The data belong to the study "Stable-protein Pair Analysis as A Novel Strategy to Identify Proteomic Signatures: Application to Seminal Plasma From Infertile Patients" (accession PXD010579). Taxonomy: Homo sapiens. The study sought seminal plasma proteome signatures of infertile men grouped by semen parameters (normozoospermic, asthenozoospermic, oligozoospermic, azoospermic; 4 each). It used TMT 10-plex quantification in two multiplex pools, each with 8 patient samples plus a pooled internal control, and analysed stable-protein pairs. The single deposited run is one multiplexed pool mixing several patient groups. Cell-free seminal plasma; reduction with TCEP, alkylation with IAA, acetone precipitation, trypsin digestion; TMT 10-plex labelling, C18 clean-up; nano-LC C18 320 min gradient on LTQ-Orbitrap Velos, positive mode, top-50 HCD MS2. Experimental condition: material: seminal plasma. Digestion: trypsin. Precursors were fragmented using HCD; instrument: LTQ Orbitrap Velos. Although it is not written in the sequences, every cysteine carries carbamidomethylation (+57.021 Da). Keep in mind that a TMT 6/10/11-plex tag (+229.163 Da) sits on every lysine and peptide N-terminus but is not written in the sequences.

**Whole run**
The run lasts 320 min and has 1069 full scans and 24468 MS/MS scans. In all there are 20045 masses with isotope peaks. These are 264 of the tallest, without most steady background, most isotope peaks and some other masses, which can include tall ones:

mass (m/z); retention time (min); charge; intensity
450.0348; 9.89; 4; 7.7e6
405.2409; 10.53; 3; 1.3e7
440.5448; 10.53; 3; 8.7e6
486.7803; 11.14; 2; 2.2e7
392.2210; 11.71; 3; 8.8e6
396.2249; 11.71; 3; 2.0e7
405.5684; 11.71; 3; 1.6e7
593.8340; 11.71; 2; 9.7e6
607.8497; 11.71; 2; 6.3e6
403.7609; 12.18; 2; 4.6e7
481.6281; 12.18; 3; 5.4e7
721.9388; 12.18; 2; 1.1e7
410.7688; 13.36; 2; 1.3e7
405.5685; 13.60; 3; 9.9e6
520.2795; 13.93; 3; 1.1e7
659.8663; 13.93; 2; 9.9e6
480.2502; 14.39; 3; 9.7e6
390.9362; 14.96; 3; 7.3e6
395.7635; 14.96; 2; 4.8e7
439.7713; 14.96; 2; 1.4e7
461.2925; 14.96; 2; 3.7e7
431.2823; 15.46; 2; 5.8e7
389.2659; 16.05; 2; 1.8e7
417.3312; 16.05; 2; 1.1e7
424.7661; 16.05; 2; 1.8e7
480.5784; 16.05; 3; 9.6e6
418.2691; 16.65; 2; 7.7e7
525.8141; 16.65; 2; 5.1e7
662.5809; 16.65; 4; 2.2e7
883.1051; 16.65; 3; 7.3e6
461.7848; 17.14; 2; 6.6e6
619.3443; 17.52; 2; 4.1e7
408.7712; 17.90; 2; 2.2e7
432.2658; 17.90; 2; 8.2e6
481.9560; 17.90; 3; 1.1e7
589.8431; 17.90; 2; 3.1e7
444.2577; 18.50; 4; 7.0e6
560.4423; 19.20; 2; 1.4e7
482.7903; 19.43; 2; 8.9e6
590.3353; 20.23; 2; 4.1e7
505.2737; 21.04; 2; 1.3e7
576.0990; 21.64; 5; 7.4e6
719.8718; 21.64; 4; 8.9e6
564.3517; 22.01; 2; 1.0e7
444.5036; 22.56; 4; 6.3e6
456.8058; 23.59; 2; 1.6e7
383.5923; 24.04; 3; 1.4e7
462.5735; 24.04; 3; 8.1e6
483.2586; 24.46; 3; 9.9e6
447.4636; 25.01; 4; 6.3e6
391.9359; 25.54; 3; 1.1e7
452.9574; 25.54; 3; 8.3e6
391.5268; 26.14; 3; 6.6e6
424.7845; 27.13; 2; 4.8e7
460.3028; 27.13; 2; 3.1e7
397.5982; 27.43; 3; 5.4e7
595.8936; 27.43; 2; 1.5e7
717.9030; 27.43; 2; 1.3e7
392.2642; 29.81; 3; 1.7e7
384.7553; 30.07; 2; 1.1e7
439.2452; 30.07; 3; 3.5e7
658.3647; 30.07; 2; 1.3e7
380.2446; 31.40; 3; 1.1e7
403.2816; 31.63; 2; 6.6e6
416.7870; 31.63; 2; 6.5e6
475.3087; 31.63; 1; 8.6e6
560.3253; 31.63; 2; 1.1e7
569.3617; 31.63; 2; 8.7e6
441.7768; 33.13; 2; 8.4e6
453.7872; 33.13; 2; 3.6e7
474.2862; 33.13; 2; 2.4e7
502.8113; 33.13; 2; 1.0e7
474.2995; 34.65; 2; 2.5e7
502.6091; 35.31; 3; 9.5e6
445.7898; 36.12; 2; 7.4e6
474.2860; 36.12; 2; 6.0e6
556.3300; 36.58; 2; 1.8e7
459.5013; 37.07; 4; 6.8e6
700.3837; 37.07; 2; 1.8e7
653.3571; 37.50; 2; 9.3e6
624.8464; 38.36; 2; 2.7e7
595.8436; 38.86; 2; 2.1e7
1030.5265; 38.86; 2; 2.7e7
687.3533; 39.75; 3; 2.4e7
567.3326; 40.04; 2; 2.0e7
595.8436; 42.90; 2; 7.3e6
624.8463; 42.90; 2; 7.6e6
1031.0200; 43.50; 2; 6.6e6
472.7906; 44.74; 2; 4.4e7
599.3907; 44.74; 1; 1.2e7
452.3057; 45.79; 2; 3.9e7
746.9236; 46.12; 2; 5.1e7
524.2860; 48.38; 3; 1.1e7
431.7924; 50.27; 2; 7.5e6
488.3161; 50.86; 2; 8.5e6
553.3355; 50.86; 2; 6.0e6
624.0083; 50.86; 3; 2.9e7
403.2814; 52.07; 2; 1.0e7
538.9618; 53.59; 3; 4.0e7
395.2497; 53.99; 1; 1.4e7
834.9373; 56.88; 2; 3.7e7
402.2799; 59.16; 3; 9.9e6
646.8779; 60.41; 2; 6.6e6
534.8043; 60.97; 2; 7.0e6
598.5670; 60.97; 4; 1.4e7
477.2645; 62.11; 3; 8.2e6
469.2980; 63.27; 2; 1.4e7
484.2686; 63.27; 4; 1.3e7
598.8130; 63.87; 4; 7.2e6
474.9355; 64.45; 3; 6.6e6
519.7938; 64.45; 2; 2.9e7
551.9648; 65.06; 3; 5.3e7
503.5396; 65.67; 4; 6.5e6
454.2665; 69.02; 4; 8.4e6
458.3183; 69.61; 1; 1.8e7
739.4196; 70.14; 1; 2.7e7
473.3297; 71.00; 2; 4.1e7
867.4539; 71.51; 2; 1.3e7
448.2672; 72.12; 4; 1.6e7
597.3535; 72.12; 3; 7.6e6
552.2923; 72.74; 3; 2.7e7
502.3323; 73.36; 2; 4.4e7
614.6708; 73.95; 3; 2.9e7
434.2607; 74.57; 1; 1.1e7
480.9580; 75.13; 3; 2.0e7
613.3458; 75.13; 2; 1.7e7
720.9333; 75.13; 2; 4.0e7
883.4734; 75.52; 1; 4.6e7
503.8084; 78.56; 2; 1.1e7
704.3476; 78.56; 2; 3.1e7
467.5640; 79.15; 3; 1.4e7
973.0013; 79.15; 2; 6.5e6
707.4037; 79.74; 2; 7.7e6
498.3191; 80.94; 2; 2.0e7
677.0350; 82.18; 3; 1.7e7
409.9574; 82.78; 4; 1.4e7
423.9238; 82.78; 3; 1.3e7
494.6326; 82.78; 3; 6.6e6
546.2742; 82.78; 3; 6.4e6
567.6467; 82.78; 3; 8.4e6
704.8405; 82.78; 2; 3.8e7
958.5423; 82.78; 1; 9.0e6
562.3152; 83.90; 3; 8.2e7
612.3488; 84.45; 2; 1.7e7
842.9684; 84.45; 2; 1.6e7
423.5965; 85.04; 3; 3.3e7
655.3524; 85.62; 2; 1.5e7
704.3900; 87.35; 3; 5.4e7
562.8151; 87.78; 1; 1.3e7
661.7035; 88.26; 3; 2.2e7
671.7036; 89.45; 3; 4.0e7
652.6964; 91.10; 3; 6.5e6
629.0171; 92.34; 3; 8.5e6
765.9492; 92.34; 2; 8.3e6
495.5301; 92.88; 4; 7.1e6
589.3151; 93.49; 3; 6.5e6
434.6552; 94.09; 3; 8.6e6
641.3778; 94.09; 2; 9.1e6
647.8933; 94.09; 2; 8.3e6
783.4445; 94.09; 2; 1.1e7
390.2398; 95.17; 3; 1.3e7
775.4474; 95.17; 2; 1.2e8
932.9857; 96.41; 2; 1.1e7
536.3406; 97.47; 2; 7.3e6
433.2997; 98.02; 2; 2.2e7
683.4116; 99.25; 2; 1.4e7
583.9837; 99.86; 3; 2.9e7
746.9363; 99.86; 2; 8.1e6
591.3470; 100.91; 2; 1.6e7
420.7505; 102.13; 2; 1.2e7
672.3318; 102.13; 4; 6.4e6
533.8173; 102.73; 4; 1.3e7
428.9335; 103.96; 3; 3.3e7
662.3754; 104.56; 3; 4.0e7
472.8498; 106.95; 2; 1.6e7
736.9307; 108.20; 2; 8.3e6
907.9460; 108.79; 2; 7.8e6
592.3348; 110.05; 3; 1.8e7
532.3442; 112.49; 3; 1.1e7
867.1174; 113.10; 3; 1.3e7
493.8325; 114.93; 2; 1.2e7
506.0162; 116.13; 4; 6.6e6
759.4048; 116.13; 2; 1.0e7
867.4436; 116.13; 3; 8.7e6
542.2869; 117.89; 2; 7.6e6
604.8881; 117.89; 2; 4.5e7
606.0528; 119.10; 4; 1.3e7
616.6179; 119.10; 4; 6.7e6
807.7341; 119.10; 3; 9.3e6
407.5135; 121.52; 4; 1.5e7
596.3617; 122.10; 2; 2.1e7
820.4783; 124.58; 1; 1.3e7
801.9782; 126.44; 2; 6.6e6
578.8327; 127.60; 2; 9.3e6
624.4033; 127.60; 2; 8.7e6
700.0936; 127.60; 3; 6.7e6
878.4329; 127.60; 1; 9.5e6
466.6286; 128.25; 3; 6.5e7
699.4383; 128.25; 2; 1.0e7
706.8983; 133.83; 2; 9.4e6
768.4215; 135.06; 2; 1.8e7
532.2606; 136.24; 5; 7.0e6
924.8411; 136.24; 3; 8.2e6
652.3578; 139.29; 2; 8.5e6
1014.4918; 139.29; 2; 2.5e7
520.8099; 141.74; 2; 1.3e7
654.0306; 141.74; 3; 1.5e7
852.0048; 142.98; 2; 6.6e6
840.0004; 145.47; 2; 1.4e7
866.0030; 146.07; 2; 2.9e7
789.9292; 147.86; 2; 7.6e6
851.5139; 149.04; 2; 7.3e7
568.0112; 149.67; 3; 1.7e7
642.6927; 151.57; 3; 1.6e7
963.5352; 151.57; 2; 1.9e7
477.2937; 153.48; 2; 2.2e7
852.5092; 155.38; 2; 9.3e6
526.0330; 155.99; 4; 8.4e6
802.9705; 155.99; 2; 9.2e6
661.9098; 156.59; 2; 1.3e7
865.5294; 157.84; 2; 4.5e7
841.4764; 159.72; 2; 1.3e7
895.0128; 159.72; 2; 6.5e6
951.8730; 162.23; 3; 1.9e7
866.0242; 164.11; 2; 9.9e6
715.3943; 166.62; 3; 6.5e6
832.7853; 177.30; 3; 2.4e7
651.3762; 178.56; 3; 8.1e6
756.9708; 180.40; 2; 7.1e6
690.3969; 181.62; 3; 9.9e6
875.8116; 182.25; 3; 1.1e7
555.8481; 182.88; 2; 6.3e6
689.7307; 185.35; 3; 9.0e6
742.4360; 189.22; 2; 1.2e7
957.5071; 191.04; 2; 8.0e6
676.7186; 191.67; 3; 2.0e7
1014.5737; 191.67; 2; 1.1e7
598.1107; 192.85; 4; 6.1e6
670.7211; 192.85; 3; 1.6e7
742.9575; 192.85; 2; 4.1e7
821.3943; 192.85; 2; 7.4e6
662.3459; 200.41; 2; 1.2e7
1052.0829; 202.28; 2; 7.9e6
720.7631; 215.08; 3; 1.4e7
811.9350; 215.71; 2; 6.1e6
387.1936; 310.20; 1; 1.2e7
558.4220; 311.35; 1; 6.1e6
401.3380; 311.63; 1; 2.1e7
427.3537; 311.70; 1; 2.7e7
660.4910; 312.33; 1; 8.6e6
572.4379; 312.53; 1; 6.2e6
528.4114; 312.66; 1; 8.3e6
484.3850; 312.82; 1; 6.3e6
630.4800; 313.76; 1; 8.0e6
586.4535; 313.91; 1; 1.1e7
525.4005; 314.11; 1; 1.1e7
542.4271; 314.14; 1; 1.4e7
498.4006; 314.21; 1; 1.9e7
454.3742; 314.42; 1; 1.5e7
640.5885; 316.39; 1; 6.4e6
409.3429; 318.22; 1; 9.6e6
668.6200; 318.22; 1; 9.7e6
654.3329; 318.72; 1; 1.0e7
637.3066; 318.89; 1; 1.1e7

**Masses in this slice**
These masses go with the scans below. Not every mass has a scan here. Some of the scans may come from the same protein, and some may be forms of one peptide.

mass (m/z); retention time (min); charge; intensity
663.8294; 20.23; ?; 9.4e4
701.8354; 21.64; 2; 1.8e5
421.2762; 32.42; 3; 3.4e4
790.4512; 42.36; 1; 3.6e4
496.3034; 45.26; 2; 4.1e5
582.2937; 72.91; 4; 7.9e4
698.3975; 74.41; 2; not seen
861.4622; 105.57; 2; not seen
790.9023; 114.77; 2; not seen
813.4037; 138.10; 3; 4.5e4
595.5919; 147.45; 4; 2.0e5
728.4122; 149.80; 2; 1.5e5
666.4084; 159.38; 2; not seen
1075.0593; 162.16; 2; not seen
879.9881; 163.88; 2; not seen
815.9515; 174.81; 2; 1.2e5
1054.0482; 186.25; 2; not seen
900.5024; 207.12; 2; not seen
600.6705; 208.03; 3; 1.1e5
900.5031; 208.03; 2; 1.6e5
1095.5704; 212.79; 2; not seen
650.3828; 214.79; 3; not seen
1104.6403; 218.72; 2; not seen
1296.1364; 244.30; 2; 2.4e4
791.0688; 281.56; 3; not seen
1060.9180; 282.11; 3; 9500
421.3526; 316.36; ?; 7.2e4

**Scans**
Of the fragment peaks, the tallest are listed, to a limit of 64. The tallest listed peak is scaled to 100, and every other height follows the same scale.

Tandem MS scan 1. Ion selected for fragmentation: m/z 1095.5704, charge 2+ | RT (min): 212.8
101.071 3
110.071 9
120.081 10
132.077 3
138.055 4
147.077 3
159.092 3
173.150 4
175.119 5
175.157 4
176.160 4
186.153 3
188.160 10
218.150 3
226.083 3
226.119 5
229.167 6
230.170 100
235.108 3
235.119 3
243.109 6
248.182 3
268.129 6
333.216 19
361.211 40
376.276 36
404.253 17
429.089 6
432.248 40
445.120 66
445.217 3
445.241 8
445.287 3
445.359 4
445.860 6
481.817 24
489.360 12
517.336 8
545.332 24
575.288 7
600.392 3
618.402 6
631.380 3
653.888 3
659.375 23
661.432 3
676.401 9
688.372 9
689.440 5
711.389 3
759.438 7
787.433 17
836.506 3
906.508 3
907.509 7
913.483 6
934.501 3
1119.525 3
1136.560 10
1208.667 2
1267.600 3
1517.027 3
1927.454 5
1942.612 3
Assigned peaks: 230.17 [tag ion]; 432.25 [b2]; 361.21 [b1]; 376.28 [y1]; 545.33 [b3]; 659.38 [b4]; 333.22 [a1]; 787.43 [b5]; 404.25 [a2]; 489.36 [y2]; 120.08 [Imm-F]; 1136.56 [b8]; 517.34 [a3]; 759.44 [a5]; 618.40 [y3]; 243.11 [internal NQ]; 689.44 [y4]; 934.50 [b6]; 906.51 [y6-NH3]; 836.51 [y5]; 600.39 [y3-H2O]; 631.38 [a4]; 1267.60 [b9]; 235.11 [internal FS]; 1119.53 [b8-NH3]; 101.07 [Imm-Q]
Peptide call: MALNQFSDMSFAEIK (very strong)

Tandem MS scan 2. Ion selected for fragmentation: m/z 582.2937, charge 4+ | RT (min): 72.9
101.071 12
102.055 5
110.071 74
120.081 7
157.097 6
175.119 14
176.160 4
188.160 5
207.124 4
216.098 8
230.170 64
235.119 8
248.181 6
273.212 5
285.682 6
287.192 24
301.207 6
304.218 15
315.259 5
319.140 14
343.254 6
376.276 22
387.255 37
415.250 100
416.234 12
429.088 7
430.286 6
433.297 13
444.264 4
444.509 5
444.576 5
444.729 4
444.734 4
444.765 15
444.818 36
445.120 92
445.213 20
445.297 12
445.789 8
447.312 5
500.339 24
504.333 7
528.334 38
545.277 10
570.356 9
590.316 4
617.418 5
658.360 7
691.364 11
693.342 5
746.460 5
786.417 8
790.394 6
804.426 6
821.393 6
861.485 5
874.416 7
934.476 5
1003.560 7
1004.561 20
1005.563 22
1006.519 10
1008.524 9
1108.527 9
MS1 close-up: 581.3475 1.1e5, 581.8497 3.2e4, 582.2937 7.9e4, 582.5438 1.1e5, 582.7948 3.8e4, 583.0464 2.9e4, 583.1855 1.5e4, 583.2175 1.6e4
Assigned peaks: none made
Peptide call: not identified

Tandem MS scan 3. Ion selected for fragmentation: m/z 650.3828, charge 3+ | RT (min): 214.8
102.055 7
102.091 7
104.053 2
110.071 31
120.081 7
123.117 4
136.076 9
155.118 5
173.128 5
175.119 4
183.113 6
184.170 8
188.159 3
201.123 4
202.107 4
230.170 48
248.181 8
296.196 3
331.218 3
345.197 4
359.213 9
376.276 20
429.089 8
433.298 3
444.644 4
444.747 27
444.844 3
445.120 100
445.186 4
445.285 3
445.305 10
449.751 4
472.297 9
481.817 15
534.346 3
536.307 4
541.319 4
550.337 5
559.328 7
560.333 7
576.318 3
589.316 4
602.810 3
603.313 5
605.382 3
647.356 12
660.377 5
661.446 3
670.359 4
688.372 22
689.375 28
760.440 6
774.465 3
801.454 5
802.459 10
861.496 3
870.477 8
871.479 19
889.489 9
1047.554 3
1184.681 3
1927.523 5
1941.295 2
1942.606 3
Assigned peaks: 230.17 [tag ion]; 376.28 [y1]; 871.48 [b7-H2O]; 647.36 [b5]; 889.49 [b7]; 102.06 [Imm-E]; 760.44 [b6]; 576.32 [b4]; 605.38 [y4]; 1047.55 [b9]; 534.35 [y3]; 433.30 [y2]
Peptide call: STTGALESAIAIATGK (strong)

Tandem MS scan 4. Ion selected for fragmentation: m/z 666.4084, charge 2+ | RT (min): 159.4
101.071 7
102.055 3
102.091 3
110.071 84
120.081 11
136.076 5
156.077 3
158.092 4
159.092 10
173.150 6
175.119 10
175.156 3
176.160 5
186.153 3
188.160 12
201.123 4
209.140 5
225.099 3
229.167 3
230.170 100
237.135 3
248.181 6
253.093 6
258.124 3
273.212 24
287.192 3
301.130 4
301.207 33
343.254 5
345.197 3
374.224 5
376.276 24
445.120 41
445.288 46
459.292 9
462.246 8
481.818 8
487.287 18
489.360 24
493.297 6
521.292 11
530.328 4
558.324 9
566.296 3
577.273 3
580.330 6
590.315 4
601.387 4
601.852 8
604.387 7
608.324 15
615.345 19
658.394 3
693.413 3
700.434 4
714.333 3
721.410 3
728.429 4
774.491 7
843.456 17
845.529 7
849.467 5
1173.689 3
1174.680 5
Assigned peaks: 230.17 [tag ion]; 301.21 [b1]; 376.28 [y1]; 489.36 [y2]; 273.21 [a1]; 615.35 [b4]; 487.29 [b2]; 843.46 [b6]; 159.09 [Imm-W]; 459.29 [a2]; 558.32 [b3]; 604.39 [y3]; 845.53 [y6]; 774.49 [y5]; 530.33 [a3]; 700.43 [a5]; 728.43 [b5]
Peptide call: AWAGIDLK (very strong)

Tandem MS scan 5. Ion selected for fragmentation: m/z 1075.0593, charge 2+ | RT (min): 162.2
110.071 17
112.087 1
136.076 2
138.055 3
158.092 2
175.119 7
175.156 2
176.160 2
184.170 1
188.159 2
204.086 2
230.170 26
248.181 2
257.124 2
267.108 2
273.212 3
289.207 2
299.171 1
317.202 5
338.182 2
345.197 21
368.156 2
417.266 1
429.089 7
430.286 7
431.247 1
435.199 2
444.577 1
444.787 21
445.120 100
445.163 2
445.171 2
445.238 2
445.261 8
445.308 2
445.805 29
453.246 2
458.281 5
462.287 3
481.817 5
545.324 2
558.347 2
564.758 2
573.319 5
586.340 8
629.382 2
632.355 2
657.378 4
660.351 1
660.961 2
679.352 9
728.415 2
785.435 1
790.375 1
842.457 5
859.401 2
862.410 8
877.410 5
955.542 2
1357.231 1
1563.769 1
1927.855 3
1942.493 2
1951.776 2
Assigned peaks: 230.17 [tag ion]; 345.20 [b1]; 679.35 [y5]; 586.34 [b3]; 175.12 [y1]; 430.29 [a2]; 842.46 [b7]; 317.20 [a1]; 458.28 [b2]; 657.38 [b4]; 435.20 [y3-NH3]; 158.09 [y1-NH3]; 955.54 [b8]; 629.38 [a4]; 728.42 [b5]; 257.12 [internal AAGG]; 136.08 [Imm-Y]; 338.18 [y2]; 558.35 [a3]; 299.17 [internal AGGI]; 1563.77 [y15]; 112.09 [Imm-R-NH3]; 785.44 [b6]
Peptide call: DIQAAGGIVTAEDLNNYR (very strong)

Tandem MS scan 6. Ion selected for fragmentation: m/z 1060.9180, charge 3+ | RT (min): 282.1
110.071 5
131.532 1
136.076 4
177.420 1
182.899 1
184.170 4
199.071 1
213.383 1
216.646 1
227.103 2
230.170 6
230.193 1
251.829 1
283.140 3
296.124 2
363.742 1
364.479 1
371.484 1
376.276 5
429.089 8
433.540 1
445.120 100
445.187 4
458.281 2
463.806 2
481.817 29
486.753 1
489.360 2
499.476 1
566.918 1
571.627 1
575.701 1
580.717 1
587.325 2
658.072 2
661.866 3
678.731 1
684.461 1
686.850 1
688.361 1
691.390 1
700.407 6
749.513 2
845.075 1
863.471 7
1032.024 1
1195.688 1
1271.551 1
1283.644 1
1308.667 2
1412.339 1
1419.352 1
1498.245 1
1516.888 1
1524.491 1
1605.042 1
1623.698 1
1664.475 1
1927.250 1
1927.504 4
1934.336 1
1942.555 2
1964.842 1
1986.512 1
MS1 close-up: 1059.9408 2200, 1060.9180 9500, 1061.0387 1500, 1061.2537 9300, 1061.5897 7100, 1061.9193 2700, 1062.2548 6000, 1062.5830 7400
Assigned peaks: 863.47 [b5]; 230.17 [tag ion]; 700.41 [b4]; 376.28 [y1]; 110.07 [Imm-H]; 136.08 [Imm-Y]; 587.33 [b3]; 458.28 [b2]; 489.36 [y2]; 749.51 [y4]; 1308.67 [b9]
Peptide call: LDELYPQGYPESVIQHLGYLFLK (strong)

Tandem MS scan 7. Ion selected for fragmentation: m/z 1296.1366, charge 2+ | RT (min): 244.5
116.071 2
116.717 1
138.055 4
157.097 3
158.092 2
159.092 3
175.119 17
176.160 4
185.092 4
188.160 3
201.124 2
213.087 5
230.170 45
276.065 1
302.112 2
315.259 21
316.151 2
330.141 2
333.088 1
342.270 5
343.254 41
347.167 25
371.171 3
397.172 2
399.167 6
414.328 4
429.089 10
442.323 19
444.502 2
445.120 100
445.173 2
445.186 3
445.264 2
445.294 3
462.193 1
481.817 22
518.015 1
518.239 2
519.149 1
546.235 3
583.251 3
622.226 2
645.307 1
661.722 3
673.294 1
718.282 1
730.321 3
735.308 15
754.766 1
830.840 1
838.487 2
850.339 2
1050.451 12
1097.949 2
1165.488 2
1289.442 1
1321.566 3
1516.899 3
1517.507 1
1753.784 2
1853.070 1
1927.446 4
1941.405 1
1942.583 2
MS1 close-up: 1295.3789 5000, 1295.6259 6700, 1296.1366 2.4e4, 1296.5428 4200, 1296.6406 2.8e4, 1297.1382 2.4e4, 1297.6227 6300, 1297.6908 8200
Assigned peaks: 230.17 [tag ion]; 343.25 [b1]; 347.17 [y3]; 315.26 [a1]; 442.32 [b2]; 175.12 [y1]; 735.31 [y6]; 1050.45 [y9]; 399.17 [internal PDW]; 213.09 [internal PD]; 414.33 [a2]; 185.09 [internal PS]; 546.24 [internal PDWF]; 159.09 [Imm-W]; 157.10 [internal VG]; 583.25 [internal PSPDW]; 730.32 [internal PSPDWF]; 1321.57 [y12]; 838.49 [b6]; 158.09 [y1-NH3]; 330.14 [y3-NH3]; 1753.78 [y15]; 397.17 [internal PSPD]; 445.17 [y4-NH3]; 316.15 [internal DSL]; 622.23 [y5]; 850.34 [y7]; 302.11 [internal DW]; 1165.49 [y10]; 201.12 [internal SL]; 276.07 [internal CD]; 333.09 [internal CDG]; 462.19 [y4]; 718.28 [y6-NH3]; 645.31 [internal PDWFV]
Peptide call: IVPSPDWFVGVDSLDLCDGDR (very strong)

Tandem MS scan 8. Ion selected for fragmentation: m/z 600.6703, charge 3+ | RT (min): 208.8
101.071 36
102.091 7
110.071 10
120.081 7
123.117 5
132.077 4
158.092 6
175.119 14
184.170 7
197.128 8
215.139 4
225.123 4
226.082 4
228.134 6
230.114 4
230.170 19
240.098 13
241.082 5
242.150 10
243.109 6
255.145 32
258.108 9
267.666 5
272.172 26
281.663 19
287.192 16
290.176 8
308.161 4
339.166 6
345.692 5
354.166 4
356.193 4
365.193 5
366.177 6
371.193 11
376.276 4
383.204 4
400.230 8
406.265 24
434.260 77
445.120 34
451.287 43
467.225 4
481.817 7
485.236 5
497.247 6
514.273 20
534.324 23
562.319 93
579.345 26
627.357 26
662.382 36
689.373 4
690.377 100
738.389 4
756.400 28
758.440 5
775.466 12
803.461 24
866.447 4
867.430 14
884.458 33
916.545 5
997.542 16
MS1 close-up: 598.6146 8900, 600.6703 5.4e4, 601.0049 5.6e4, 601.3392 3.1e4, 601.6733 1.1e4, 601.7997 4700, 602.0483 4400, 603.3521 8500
Assigned peaks: 690.38 [b4]; 562.32 [b3]; 434.26 [b2]; 662.38 [a4]; 101.07 [Imm-Q]; 884.46 [y7]; 255.15 [y2-NH3]; 756.40 [y6]; 627.36 [y5]; 272.17 [y2]; 803.46 [b5]; 406.27 [a2]; 534.32 [a3]; 514.27 [y4]; 230.17 [tag ion]; 997.54 [y8]; 287.19 [b1]; 867.43 [y7-NH3]; 175.12 [y1]; 240.10 [internal QE-H2O]; 775.47 [a5]; 371.19 [internal LQE]; 242.15 [internal QL]; 258.11 [internal QE]; 400.23 [y3]; 120.08 [Imm-F]; 228.13 [internal LN]; 497.25 [y4-NH3]; 158.09 [y1-NH3]; 243.11 [internal NQ]; 916.55 [b6]; 485.24 [internal QELN]; 356.19 [internal LNQ]; 230.11 [internal QE-CO]; 866.45 [y7-H2O]; 383.20 [y3-NH3]; 738.39 [y6-H2O]
Peptide call: GFQQLLQELNQPR (very strong)

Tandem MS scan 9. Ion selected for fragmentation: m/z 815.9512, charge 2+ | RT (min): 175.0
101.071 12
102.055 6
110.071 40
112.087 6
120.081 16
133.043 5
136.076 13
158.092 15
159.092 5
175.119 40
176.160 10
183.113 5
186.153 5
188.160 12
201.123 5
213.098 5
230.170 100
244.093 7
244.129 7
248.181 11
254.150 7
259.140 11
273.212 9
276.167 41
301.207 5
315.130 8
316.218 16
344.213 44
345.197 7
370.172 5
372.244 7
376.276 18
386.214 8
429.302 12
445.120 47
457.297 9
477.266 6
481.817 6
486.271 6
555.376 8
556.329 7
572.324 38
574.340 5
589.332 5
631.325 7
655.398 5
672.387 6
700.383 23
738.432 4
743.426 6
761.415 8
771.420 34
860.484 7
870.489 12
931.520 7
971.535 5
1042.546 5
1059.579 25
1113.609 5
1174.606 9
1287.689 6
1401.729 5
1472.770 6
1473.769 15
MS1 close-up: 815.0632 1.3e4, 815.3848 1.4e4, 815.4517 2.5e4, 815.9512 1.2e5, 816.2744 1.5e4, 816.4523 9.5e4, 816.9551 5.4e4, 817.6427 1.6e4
Assigned peaks: 230.17 [tag ion]; 344.21 [b1]; 276.17 [y2]; 175.12 [y1]; 572.32 [b3]; 771.42 [b5]; 1059.58 [y10]; 700.38 [b4]; 316.22 [a1]; 158.09 [y1-NH3]; 101.07 [Imm-Q]; 429.30 [a2]; 870.49 [b6]; 259.14 [y2-NH3]; 1174.61 [y11]; 457.30 [b2]; 315.13 [internal DQA]; 761.42 [y7]; 244.13 [internal TAA]; 244.09 [internal DQ]; 931.52 [y9]; 860.48 [y8]; 672.39 [a4]; 1287.69 [y12]; 112.09 [Imm-R-NH3]; 743.43 [a5]; 102.06 [Imm-E]; 183.11 [internal VT-H2O]; 971.54 [b7]; 589.33 [y5]; 1042.55 [y10-NH3]; 201.12 [internal VT]; 1113.61 [b9]
Peptide call: NIDQAVTAALETR (very strong)

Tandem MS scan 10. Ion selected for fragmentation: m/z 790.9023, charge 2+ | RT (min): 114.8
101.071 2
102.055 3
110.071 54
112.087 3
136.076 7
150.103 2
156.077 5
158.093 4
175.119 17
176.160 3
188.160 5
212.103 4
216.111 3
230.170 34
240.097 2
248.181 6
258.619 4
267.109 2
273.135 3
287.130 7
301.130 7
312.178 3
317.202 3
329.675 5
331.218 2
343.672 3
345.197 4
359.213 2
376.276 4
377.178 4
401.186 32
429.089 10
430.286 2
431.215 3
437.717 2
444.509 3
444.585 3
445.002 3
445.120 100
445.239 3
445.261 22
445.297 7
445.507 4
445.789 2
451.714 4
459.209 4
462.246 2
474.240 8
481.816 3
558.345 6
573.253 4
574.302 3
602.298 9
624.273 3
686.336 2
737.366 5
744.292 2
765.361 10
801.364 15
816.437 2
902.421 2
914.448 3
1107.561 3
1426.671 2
Assigned peaks: 110.07 [Imm-H]; 230.17 [tag ion]; 175.12 [y1]; 765.36 [b4]; 602.30 [b3]; 474.24 [b2]; 136.08 [Imm-Y]; 737.37 [a4]; 451.71 [b5 2+]; 158.09 [y1-NH3]; 102.06 [Imm-E]; 1107.56 [y8]; 112.09 [Imm-R-NH3]; 574.30 [a3]; 331.22 [a1]; 902.42 [b5]; 359.21 [b1]; 816.44 [y6]; 101.07 [Imm-Q]
Peptide call: EDQYHYLLDR (strong)

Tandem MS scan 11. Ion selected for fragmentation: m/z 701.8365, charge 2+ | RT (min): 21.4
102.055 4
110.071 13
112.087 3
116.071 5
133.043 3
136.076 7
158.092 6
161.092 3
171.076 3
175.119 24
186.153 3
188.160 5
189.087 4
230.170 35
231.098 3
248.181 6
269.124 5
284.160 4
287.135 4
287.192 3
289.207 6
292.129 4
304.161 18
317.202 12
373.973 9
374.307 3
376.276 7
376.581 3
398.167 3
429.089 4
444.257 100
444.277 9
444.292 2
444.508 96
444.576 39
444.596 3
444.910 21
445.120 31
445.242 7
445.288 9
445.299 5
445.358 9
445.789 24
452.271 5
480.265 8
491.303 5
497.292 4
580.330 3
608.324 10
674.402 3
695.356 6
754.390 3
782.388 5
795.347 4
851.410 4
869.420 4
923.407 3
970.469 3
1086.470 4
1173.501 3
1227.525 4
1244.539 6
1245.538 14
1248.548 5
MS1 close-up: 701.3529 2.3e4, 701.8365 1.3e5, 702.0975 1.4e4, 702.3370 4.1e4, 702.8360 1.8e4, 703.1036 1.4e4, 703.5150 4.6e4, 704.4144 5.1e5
Assigned peaks: 230.17 [tag ion]; 175.12 [y1]; 304.16 [y2]; 317.20 [b1]; 480.27 [b2]; 136.08 [Imm-Y]; 158.09 [y1-NH3]; 289.21 [a1]; 452.27 [a2]; 102.06 [Imm-E]; 1086.47 [y10]; 287.14 [y2-NH3]; 112.09 [Imm-R-NH3]; 923.41 [y9]
Peptide call: SYSSSSSSPER (weak)

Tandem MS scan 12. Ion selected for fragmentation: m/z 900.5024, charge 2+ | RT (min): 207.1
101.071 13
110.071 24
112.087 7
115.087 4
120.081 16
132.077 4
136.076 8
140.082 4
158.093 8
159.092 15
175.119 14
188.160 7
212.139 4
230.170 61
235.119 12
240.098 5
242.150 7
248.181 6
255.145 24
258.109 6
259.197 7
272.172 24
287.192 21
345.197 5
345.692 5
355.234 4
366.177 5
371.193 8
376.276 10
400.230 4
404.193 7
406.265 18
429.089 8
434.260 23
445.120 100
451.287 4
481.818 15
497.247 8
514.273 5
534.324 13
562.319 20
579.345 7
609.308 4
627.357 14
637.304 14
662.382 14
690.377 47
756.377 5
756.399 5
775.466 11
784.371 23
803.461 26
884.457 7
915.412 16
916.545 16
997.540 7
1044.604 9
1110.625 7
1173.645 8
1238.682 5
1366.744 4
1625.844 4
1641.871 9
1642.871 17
The same neutral mass as scan 8, in a different charge state, but 2 min earlier. Recurring here: scan 8's y1, y2, y3, y4, y5, y6, y7 and y8.
Assigned peaks: 230.17 [tag ion]; 690.38 [b4]; 803.46 [b5]; 255.15 [y2-NH3]; 272.17 [y2]; 434.26 [b2]; 287.19 [b1]; 562.32 [b3]; 406.27 [a2]; 916.55 [b6]; 120.08 [Imm-F]; 662.38 [a4]; 175.12 [y1]; 627.36 [y5]; 101.07 [Imm-Q]; 534.32 [a3]; 775.47 [a5]; 1044.60 [b7]; 497.25 [y4-NH3]; 1173.65 [b8]; 158.09 [y1-NH3]; 371.19 [internal LQE]; 242.15 [internal QL]; 259.20 [a1]; 112.09 [Imm-R-NH3]; 997.54 [y8]; 884.46 [y7]; 404.19 [internal FQQ]; 1110.63 [y9]; 258.11 [internal QE]; 514.27 [y4]; 756.40 [y6]; 1238.68 [y10]; 240.10 [internal QE-H2O]; 400.23 [y3]; 1366.74 [y11]; 355.23 [internal QLL]
Peptide call: GFQQLLQELNQPR (very strong)

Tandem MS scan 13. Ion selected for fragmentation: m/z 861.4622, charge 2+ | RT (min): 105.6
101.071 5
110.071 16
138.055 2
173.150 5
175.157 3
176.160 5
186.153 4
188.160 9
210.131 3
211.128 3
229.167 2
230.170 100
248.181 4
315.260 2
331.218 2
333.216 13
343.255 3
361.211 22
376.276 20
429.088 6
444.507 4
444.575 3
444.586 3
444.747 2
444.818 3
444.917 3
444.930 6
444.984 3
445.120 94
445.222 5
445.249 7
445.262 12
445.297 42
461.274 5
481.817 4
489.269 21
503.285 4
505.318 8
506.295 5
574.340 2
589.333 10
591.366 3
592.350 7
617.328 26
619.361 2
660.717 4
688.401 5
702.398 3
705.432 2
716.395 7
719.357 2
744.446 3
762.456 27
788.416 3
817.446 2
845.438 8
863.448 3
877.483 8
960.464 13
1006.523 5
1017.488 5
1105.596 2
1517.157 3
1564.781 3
Assigned peaks: 230.17 [tag ion]; 762.46 [y5]; 617.33 [b3]; 361.21 [b1]; 489.27 [b2]; 376.28 [y1]; 960.46 [b6]; 333.22 [a1]; 589.33 [a3]; 845.44 [b5]; 877.48 [y6]; 505.32 [y2]; 716.40 [b4]; 592.35 [y3]; 688.40 [y4-NH3]; 101.07 [Imm-Q]; 461.27 [a2]; 1017.49 [b7]; 1006.52 [y7]; 744.45 [y5-H2O]; 817.45 [a5]; 574.34 [y3-H2O]; 1105.60 [y8]; 705.43 [y4]
Peptide call: MQQVEN[Deamidated]GLSEK (very strong)

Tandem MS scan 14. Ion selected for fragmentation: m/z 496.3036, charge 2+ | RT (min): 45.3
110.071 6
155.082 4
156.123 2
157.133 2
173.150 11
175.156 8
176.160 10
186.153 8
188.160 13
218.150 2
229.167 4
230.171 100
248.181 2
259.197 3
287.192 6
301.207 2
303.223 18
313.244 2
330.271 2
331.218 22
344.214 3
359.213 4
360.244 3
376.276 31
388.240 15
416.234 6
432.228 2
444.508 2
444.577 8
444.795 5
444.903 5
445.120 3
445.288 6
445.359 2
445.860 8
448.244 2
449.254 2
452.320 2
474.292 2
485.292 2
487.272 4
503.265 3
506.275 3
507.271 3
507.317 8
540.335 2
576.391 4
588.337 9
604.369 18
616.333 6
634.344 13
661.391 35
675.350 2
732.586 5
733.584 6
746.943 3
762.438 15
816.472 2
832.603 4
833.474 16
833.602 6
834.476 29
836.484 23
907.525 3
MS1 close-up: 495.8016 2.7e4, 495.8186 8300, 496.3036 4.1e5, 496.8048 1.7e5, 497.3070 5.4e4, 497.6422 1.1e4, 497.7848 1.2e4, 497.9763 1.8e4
Assigned peaks: 230.17 [tag ion]; 661.39 [b5]; 331.22 [y2]; 604.37 [b4]; 388.24 [y3]; 287.19 [b1]; 259.20 [a1]; 344.21 [b2]
Peptide call: GGFLGRR (moderate)

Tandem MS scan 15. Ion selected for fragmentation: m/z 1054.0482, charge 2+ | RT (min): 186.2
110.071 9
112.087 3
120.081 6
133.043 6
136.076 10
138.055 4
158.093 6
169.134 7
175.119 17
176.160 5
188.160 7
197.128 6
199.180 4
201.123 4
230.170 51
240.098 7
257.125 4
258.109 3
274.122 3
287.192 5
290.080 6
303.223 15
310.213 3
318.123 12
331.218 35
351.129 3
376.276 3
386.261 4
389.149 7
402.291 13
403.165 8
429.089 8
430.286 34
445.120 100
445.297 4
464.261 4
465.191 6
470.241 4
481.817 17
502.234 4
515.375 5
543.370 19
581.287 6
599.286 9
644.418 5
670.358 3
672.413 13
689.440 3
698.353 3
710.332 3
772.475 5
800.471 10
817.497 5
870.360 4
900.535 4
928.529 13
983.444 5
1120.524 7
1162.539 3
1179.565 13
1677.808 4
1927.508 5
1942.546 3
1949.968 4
Assigned peaks: 230.17 [tag ion]; 331.22 [b1]; 430.29 [b2]; 543.37 [b3]; 175.12 [y1]; 303.22 [a1]; 402.29 [a2]; 1179.57 [y9]; 928.53 [b6]; 672.41 [b4]; 318.12 [y2-NH3]; 800.47 [b5]; 599.29 [internal PVLCE]; 403.17 [internal LCE]; 389.15 [internal CEV]; 133.04 [Imm-C(cam)]; 465.19 [y3-NH3]; 120.08 [Imm-F]; 581.29 [y4]; 158.09 [y1-NH3]; 515.38 [a3]; 772.48 [a5]; 644.42 [a4]; 983.44 [y7]; 870.36 [y6]; 900.54 [a6]; 1677.81 [y13]; 470.24 [internal PVLC]; 502.23 [internal VLCE]; 310.21 [internal PVL]; 698.35 [internal PVLCEV]; 112.09 [Imm-R-NH3]; 710.33 [y5]; 1162.54 [y9-NH3]
Peptide call: TVIEQQPVLCEVFCR (very strong)

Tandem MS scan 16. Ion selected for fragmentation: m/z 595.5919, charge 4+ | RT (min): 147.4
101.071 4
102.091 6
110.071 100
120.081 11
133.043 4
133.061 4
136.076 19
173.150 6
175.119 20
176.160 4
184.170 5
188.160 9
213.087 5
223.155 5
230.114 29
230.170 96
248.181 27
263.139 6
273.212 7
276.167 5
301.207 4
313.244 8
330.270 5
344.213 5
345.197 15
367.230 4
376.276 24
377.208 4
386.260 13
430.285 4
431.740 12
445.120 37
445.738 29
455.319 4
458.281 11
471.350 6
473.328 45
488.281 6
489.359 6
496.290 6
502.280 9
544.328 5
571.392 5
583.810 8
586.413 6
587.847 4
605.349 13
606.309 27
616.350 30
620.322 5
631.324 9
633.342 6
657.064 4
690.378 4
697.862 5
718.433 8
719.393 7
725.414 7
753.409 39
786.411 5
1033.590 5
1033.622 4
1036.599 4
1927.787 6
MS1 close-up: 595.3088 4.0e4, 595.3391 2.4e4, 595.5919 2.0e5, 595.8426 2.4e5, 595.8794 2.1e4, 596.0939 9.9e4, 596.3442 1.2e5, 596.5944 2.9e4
Assigned peaks: 110.07 [Imm-H]; 230.17 [tag ion]; 473.33 [a3]; 753.41 [b5]; 616.35 [b4]; 230.11 [y2]; 445.74 [b6 2+]; 136.08 [Imm-Y]; 502.28 [b7 2+]; 583.81 [b8 2+]; 273.21 [a1]; 725.41 [a5]; 213.09 [y2-NH3]; 377.21 [b5 2+]; 301.21 [b1]; 133.06 [y1]
Peptide call: ALSDHHIYLEGTLLKPN (very strong)

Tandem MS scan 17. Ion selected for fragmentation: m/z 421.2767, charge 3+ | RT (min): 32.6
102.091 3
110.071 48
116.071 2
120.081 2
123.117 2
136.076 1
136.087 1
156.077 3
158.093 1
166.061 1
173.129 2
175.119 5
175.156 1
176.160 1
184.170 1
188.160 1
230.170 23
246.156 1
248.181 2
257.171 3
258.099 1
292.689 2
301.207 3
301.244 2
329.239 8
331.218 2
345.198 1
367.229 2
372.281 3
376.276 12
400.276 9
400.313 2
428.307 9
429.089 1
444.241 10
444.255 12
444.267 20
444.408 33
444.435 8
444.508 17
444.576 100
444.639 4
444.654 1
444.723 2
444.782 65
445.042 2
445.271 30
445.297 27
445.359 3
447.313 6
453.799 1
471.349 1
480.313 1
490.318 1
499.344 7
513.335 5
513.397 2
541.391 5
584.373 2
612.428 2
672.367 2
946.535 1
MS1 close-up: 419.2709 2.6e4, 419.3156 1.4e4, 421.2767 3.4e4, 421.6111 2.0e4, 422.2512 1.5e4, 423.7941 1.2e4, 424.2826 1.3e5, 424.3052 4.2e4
Assigned peaks: 110.07 [Imm-H]; 230.17 [tag ion]; 376.28 [y1]; 329.24 [b1]; 447.31 [y2]; 301.24 [a1]; 292.69 [y3 2+]; 584.37 [y3]
Peptide call: VHLVHAK (very weak); AVVLWSK via the M+1 peak (very weak)

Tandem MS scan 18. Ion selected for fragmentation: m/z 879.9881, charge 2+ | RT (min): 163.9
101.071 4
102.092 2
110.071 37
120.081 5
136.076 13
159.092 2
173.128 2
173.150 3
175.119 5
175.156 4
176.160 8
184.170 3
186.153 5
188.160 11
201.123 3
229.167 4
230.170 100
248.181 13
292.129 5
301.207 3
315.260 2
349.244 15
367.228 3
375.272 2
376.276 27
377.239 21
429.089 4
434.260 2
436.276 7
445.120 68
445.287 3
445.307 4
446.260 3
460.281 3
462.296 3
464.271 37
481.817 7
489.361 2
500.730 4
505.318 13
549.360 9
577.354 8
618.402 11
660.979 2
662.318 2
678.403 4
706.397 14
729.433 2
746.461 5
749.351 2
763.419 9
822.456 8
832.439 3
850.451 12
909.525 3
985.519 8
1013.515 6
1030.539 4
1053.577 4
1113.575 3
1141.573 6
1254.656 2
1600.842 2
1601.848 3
Assigned peaks: 230.17 [tag ion]; 464.27 [b2]; 376.28 [y1]; 377.24 [b1]; 349.24 [a1]; 706.40 [b4]; 136.08 [Imm-Y]; 505.32 [y2]; 850.45 [b6]; 618.40 [y3]; 763.42 [b5]; 549.36 [a3]; 577.35 [b3]; 985.52 [a7]; 822.46 [a6]; 436.28 [a2]; 1013.52 [b7]; 1141.57 [b8]; 746.46 [y4]; 120.08 [Imm-F]; 1053.58 [y7]; 101.07 [Imm-Q]; 678.40 [a4]; 832.44 [b6-H2O]; 1113.58 [a8]; 909.53 [y5]; 446.26 [b2-H2O]; 1254.66 [b9]; 729.43 [y4-NH3]
Peptide call: FSIEGSYQLEK (very strong)

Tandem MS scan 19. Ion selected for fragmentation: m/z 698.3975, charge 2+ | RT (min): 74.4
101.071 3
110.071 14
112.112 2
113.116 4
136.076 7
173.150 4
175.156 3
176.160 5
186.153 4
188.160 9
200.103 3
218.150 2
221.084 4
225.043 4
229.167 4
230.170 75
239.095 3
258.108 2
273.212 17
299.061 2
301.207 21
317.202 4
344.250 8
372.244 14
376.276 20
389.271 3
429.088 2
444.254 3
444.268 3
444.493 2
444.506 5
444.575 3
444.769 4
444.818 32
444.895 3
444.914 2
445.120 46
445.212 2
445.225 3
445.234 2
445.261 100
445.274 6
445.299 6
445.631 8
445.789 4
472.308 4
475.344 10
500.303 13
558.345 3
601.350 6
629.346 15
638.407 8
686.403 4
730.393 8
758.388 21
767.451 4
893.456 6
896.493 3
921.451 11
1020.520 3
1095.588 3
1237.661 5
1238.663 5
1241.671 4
Assigned peaks: 230.17 [tag ion]; 301.21 [b1]; 758.39 [b5]; 376.28 [y1]; 273.21 [a1]; 629.35 [b4]; 372.24 [b2]; 500.30 [b3]; 921.45 [b6]; 475.34 [y2]; 638.41 [y3]; 344.25 [a2]; 730.39 [a5]; 136.08 [Imm-Y]; 601.35 [a4]; 893.46 [a6]; 767.45 [y4]; 472.31 [a3]; 1020.52 [b7]; 896.49 [y5]; 1095.59 [y7]; 101.07 [Imm-Q]
Peptide call: AAQEEYVK (very strong)

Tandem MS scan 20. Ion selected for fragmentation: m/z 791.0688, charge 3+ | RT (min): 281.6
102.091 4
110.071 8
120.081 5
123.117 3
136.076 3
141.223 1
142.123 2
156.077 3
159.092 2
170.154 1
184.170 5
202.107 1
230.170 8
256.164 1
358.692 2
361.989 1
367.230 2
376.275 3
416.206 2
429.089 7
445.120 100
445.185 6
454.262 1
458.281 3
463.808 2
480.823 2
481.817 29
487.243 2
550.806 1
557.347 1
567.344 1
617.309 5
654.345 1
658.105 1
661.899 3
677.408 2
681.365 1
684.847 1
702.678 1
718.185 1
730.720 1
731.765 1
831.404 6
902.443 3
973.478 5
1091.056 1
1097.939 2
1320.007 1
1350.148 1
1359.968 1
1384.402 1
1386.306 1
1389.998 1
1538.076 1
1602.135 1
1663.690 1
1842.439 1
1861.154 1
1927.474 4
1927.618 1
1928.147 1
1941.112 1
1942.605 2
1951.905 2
Assigned peaks: 230.17 [tag ion]; 110.07 [Imm-H]; 831.40 [b7]; 617.31 [b5]; 973.48 [b9]; 902.44 [b8]; 156.08 [y1]
Peptide call: DGGSAVDAAIAALLCVGLM[Oxidation]NAH (weak)

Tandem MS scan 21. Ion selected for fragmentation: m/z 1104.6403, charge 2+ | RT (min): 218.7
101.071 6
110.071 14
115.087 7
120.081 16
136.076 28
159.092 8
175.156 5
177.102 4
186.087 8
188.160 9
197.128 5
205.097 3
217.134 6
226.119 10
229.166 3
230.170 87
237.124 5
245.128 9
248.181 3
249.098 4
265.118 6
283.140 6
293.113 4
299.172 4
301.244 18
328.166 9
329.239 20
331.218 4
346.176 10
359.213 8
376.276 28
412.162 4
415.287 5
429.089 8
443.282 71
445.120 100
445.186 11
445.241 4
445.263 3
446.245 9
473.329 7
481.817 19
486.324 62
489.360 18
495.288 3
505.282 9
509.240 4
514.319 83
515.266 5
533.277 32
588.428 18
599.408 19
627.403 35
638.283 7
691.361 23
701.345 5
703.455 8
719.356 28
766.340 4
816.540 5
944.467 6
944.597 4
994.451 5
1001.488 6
Assigned peaks: 230.17 [tag ion]; 514.32 [b3]; 443.28 [b2]; 486.32 [a3]; 627.40 [b4]; 376.28 [y1]; 136.08 [Imm-Y]; 329.24 [b1]; 599.41 [a4]; 588.43 [y3]; 489.36 [y2]; 301.24 [a1]; 120.08 [Imm-F]; 346.18 [internal PFT]; 245.13 [internal PF]; 328.17 [internal PFT-H2O]; 703.46 [y4]; 186.09 [internal NA]; 638.28 [internal PFTYE]; 217.13 [internal PF-CO]; 101.07 [Imm-Q]; 265.12 [internal TY]; 237.12 [internal TY-CO]; 415.29 [a2]; 816.54 [y5]; 509.24 [internal PFTY]; 293.11 [internal YE]; 299.17 [internal NAI]; 944.60 [y6]; 766.34 [internal PFTYEQ]
Peptide call: VNAIPFTYEQLDVLK (very strong)

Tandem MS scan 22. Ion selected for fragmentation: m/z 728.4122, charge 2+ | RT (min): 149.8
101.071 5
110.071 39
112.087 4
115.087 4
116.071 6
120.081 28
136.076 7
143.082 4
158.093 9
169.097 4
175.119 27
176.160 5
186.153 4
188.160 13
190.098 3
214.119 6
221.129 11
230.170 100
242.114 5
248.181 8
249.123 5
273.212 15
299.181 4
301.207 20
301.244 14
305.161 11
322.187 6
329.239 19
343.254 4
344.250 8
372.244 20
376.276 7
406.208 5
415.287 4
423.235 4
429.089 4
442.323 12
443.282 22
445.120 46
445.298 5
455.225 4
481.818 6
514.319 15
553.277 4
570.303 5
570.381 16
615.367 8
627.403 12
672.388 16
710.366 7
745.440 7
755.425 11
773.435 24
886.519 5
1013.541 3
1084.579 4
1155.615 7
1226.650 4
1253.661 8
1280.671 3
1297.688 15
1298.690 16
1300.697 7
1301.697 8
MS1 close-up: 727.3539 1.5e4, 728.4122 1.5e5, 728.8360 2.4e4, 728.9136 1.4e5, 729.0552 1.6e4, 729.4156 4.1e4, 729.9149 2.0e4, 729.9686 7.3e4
Assigned peaks: 230.17 [tag ion]; 120.08 [Imm-F]; 175.12 [y1]; 773.44 [b7]; 443.28 [b3]; 372.24 [b2]; 301.21 [b1]; 672.39 [b6]; 273.21 [a1]; 514.32 [b4]; 305.16 [y2-NH3]; 755.43 [b7-H2O]; 158.09 [y1-NH3]; 344.25 [a2]; 615.37 [b5]; 745.44 [a7]; 1155.62 [y11]; 214.12 [internal AAA]; 322.19 [y2]; 886.52 [b8]; 406.21 [y3-NH3]; 570.30 [y4]; 1084.58 [y10]; 423.24 [y3]; 553.28 [y4-NH3]; 415.29 [a3]; 112.09 [Imm-R-NH3]; 1013.54 [y9]
Peptide call: AAAATGTIFTFR (very strong)

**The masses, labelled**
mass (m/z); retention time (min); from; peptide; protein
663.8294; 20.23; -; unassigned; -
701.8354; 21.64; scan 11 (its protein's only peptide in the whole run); SYSSSSSSPER (only a guess); ZRANB2, if the peptide is right (rests on one peptide)
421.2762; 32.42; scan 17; VHLVHAK (only a guess); NRAP, if the peptide is right
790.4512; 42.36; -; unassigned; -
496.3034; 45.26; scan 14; GGFLGRR (uncertain); MYO18B, if the peptide is right
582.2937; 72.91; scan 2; unassigned; -
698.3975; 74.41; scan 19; AAQEEYVK; ALDOA
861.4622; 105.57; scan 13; MQQVEN[Deamidated]GLSEK; SERPINA5
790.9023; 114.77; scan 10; EDQYHYLLDR; SERPINA5
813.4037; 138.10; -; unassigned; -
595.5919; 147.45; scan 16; ALSDHHIYLEGTLLKPN; ALDOA
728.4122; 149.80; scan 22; AAAATGTIFTFR; SERPINA5
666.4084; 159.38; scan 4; AWAGIDLK; SPINT1
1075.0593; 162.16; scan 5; DIQAAGGIVTAEDLNNYR; GGT1 (or a close relative)
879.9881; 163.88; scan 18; FSIEGSYQLEK; SERPINA5
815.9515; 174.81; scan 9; NIDQAVTAALETR; GGT1 (or a close relative)
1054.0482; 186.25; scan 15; TVIEQQPVLCEVFCR; GGT1 (or a close relative)
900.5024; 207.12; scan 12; GFQQLLQELNQPR; SERPINA5
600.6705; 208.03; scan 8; GFQQLLQELNQPR; SERPINA5
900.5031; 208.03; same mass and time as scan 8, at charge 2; GFQQLLQELNQPR; SERPINA5
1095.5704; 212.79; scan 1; MALNQFSDMSFAEIK; CTSH
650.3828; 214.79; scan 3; STTGALESAIAIATGK; CTSH
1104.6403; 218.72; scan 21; VNAIPFTYEQLDVLK; MSLN
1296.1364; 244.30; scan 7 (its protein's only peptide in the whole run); IVPSPDWFVGVDSLDLCDGDR; SPON2 (rests on one peptide)
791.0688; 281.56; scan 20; DGGSAVDAAIAALLCVGLM[Oxidation]NAH (uncertain); GGT1 (or a close relative), if the peptide is right
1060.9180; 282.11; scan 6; LDELYPQGYPESVIQHLGYLFLK; MSLN
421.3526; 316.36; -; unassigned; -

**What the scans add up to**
- Scans 1 and 3: 2 peptides of Pro-cathepsin H (CTSH, P09668). These scans cover residues 77-91 and 145-160 of its 335 residues.
- Scans 5, 9 and 15: 3 peptides of Glutathione hydrolase 1 proenzyme (GGT1, P19440). These scans cover residues 183-197, 240-257 and 518-530 of its 569 residues. Each could also come from a close relative. Scan 20 may belong here too.
- Scans 6 and 21: 2 peptides of Mesothelin (MSLN, Q13421). These scans cover residues 339-353 and 356-378 of its 630 residues.
- Scans 8, 10, 12, 13, 18 and 22: 5 peptides of Plasma serine protease inhibitor (SERPINA5, P05154). These scans cover residues 110-122, 239-248, 275-285, 306-316 and 362-373 of its 406 residues.
- Scans 16 and 19: 2 peptides of Fructose-bisphosphate aldolase A (ALDOA, P04075). These scans cover residues 216-232 and 323-330 of its 364 residues.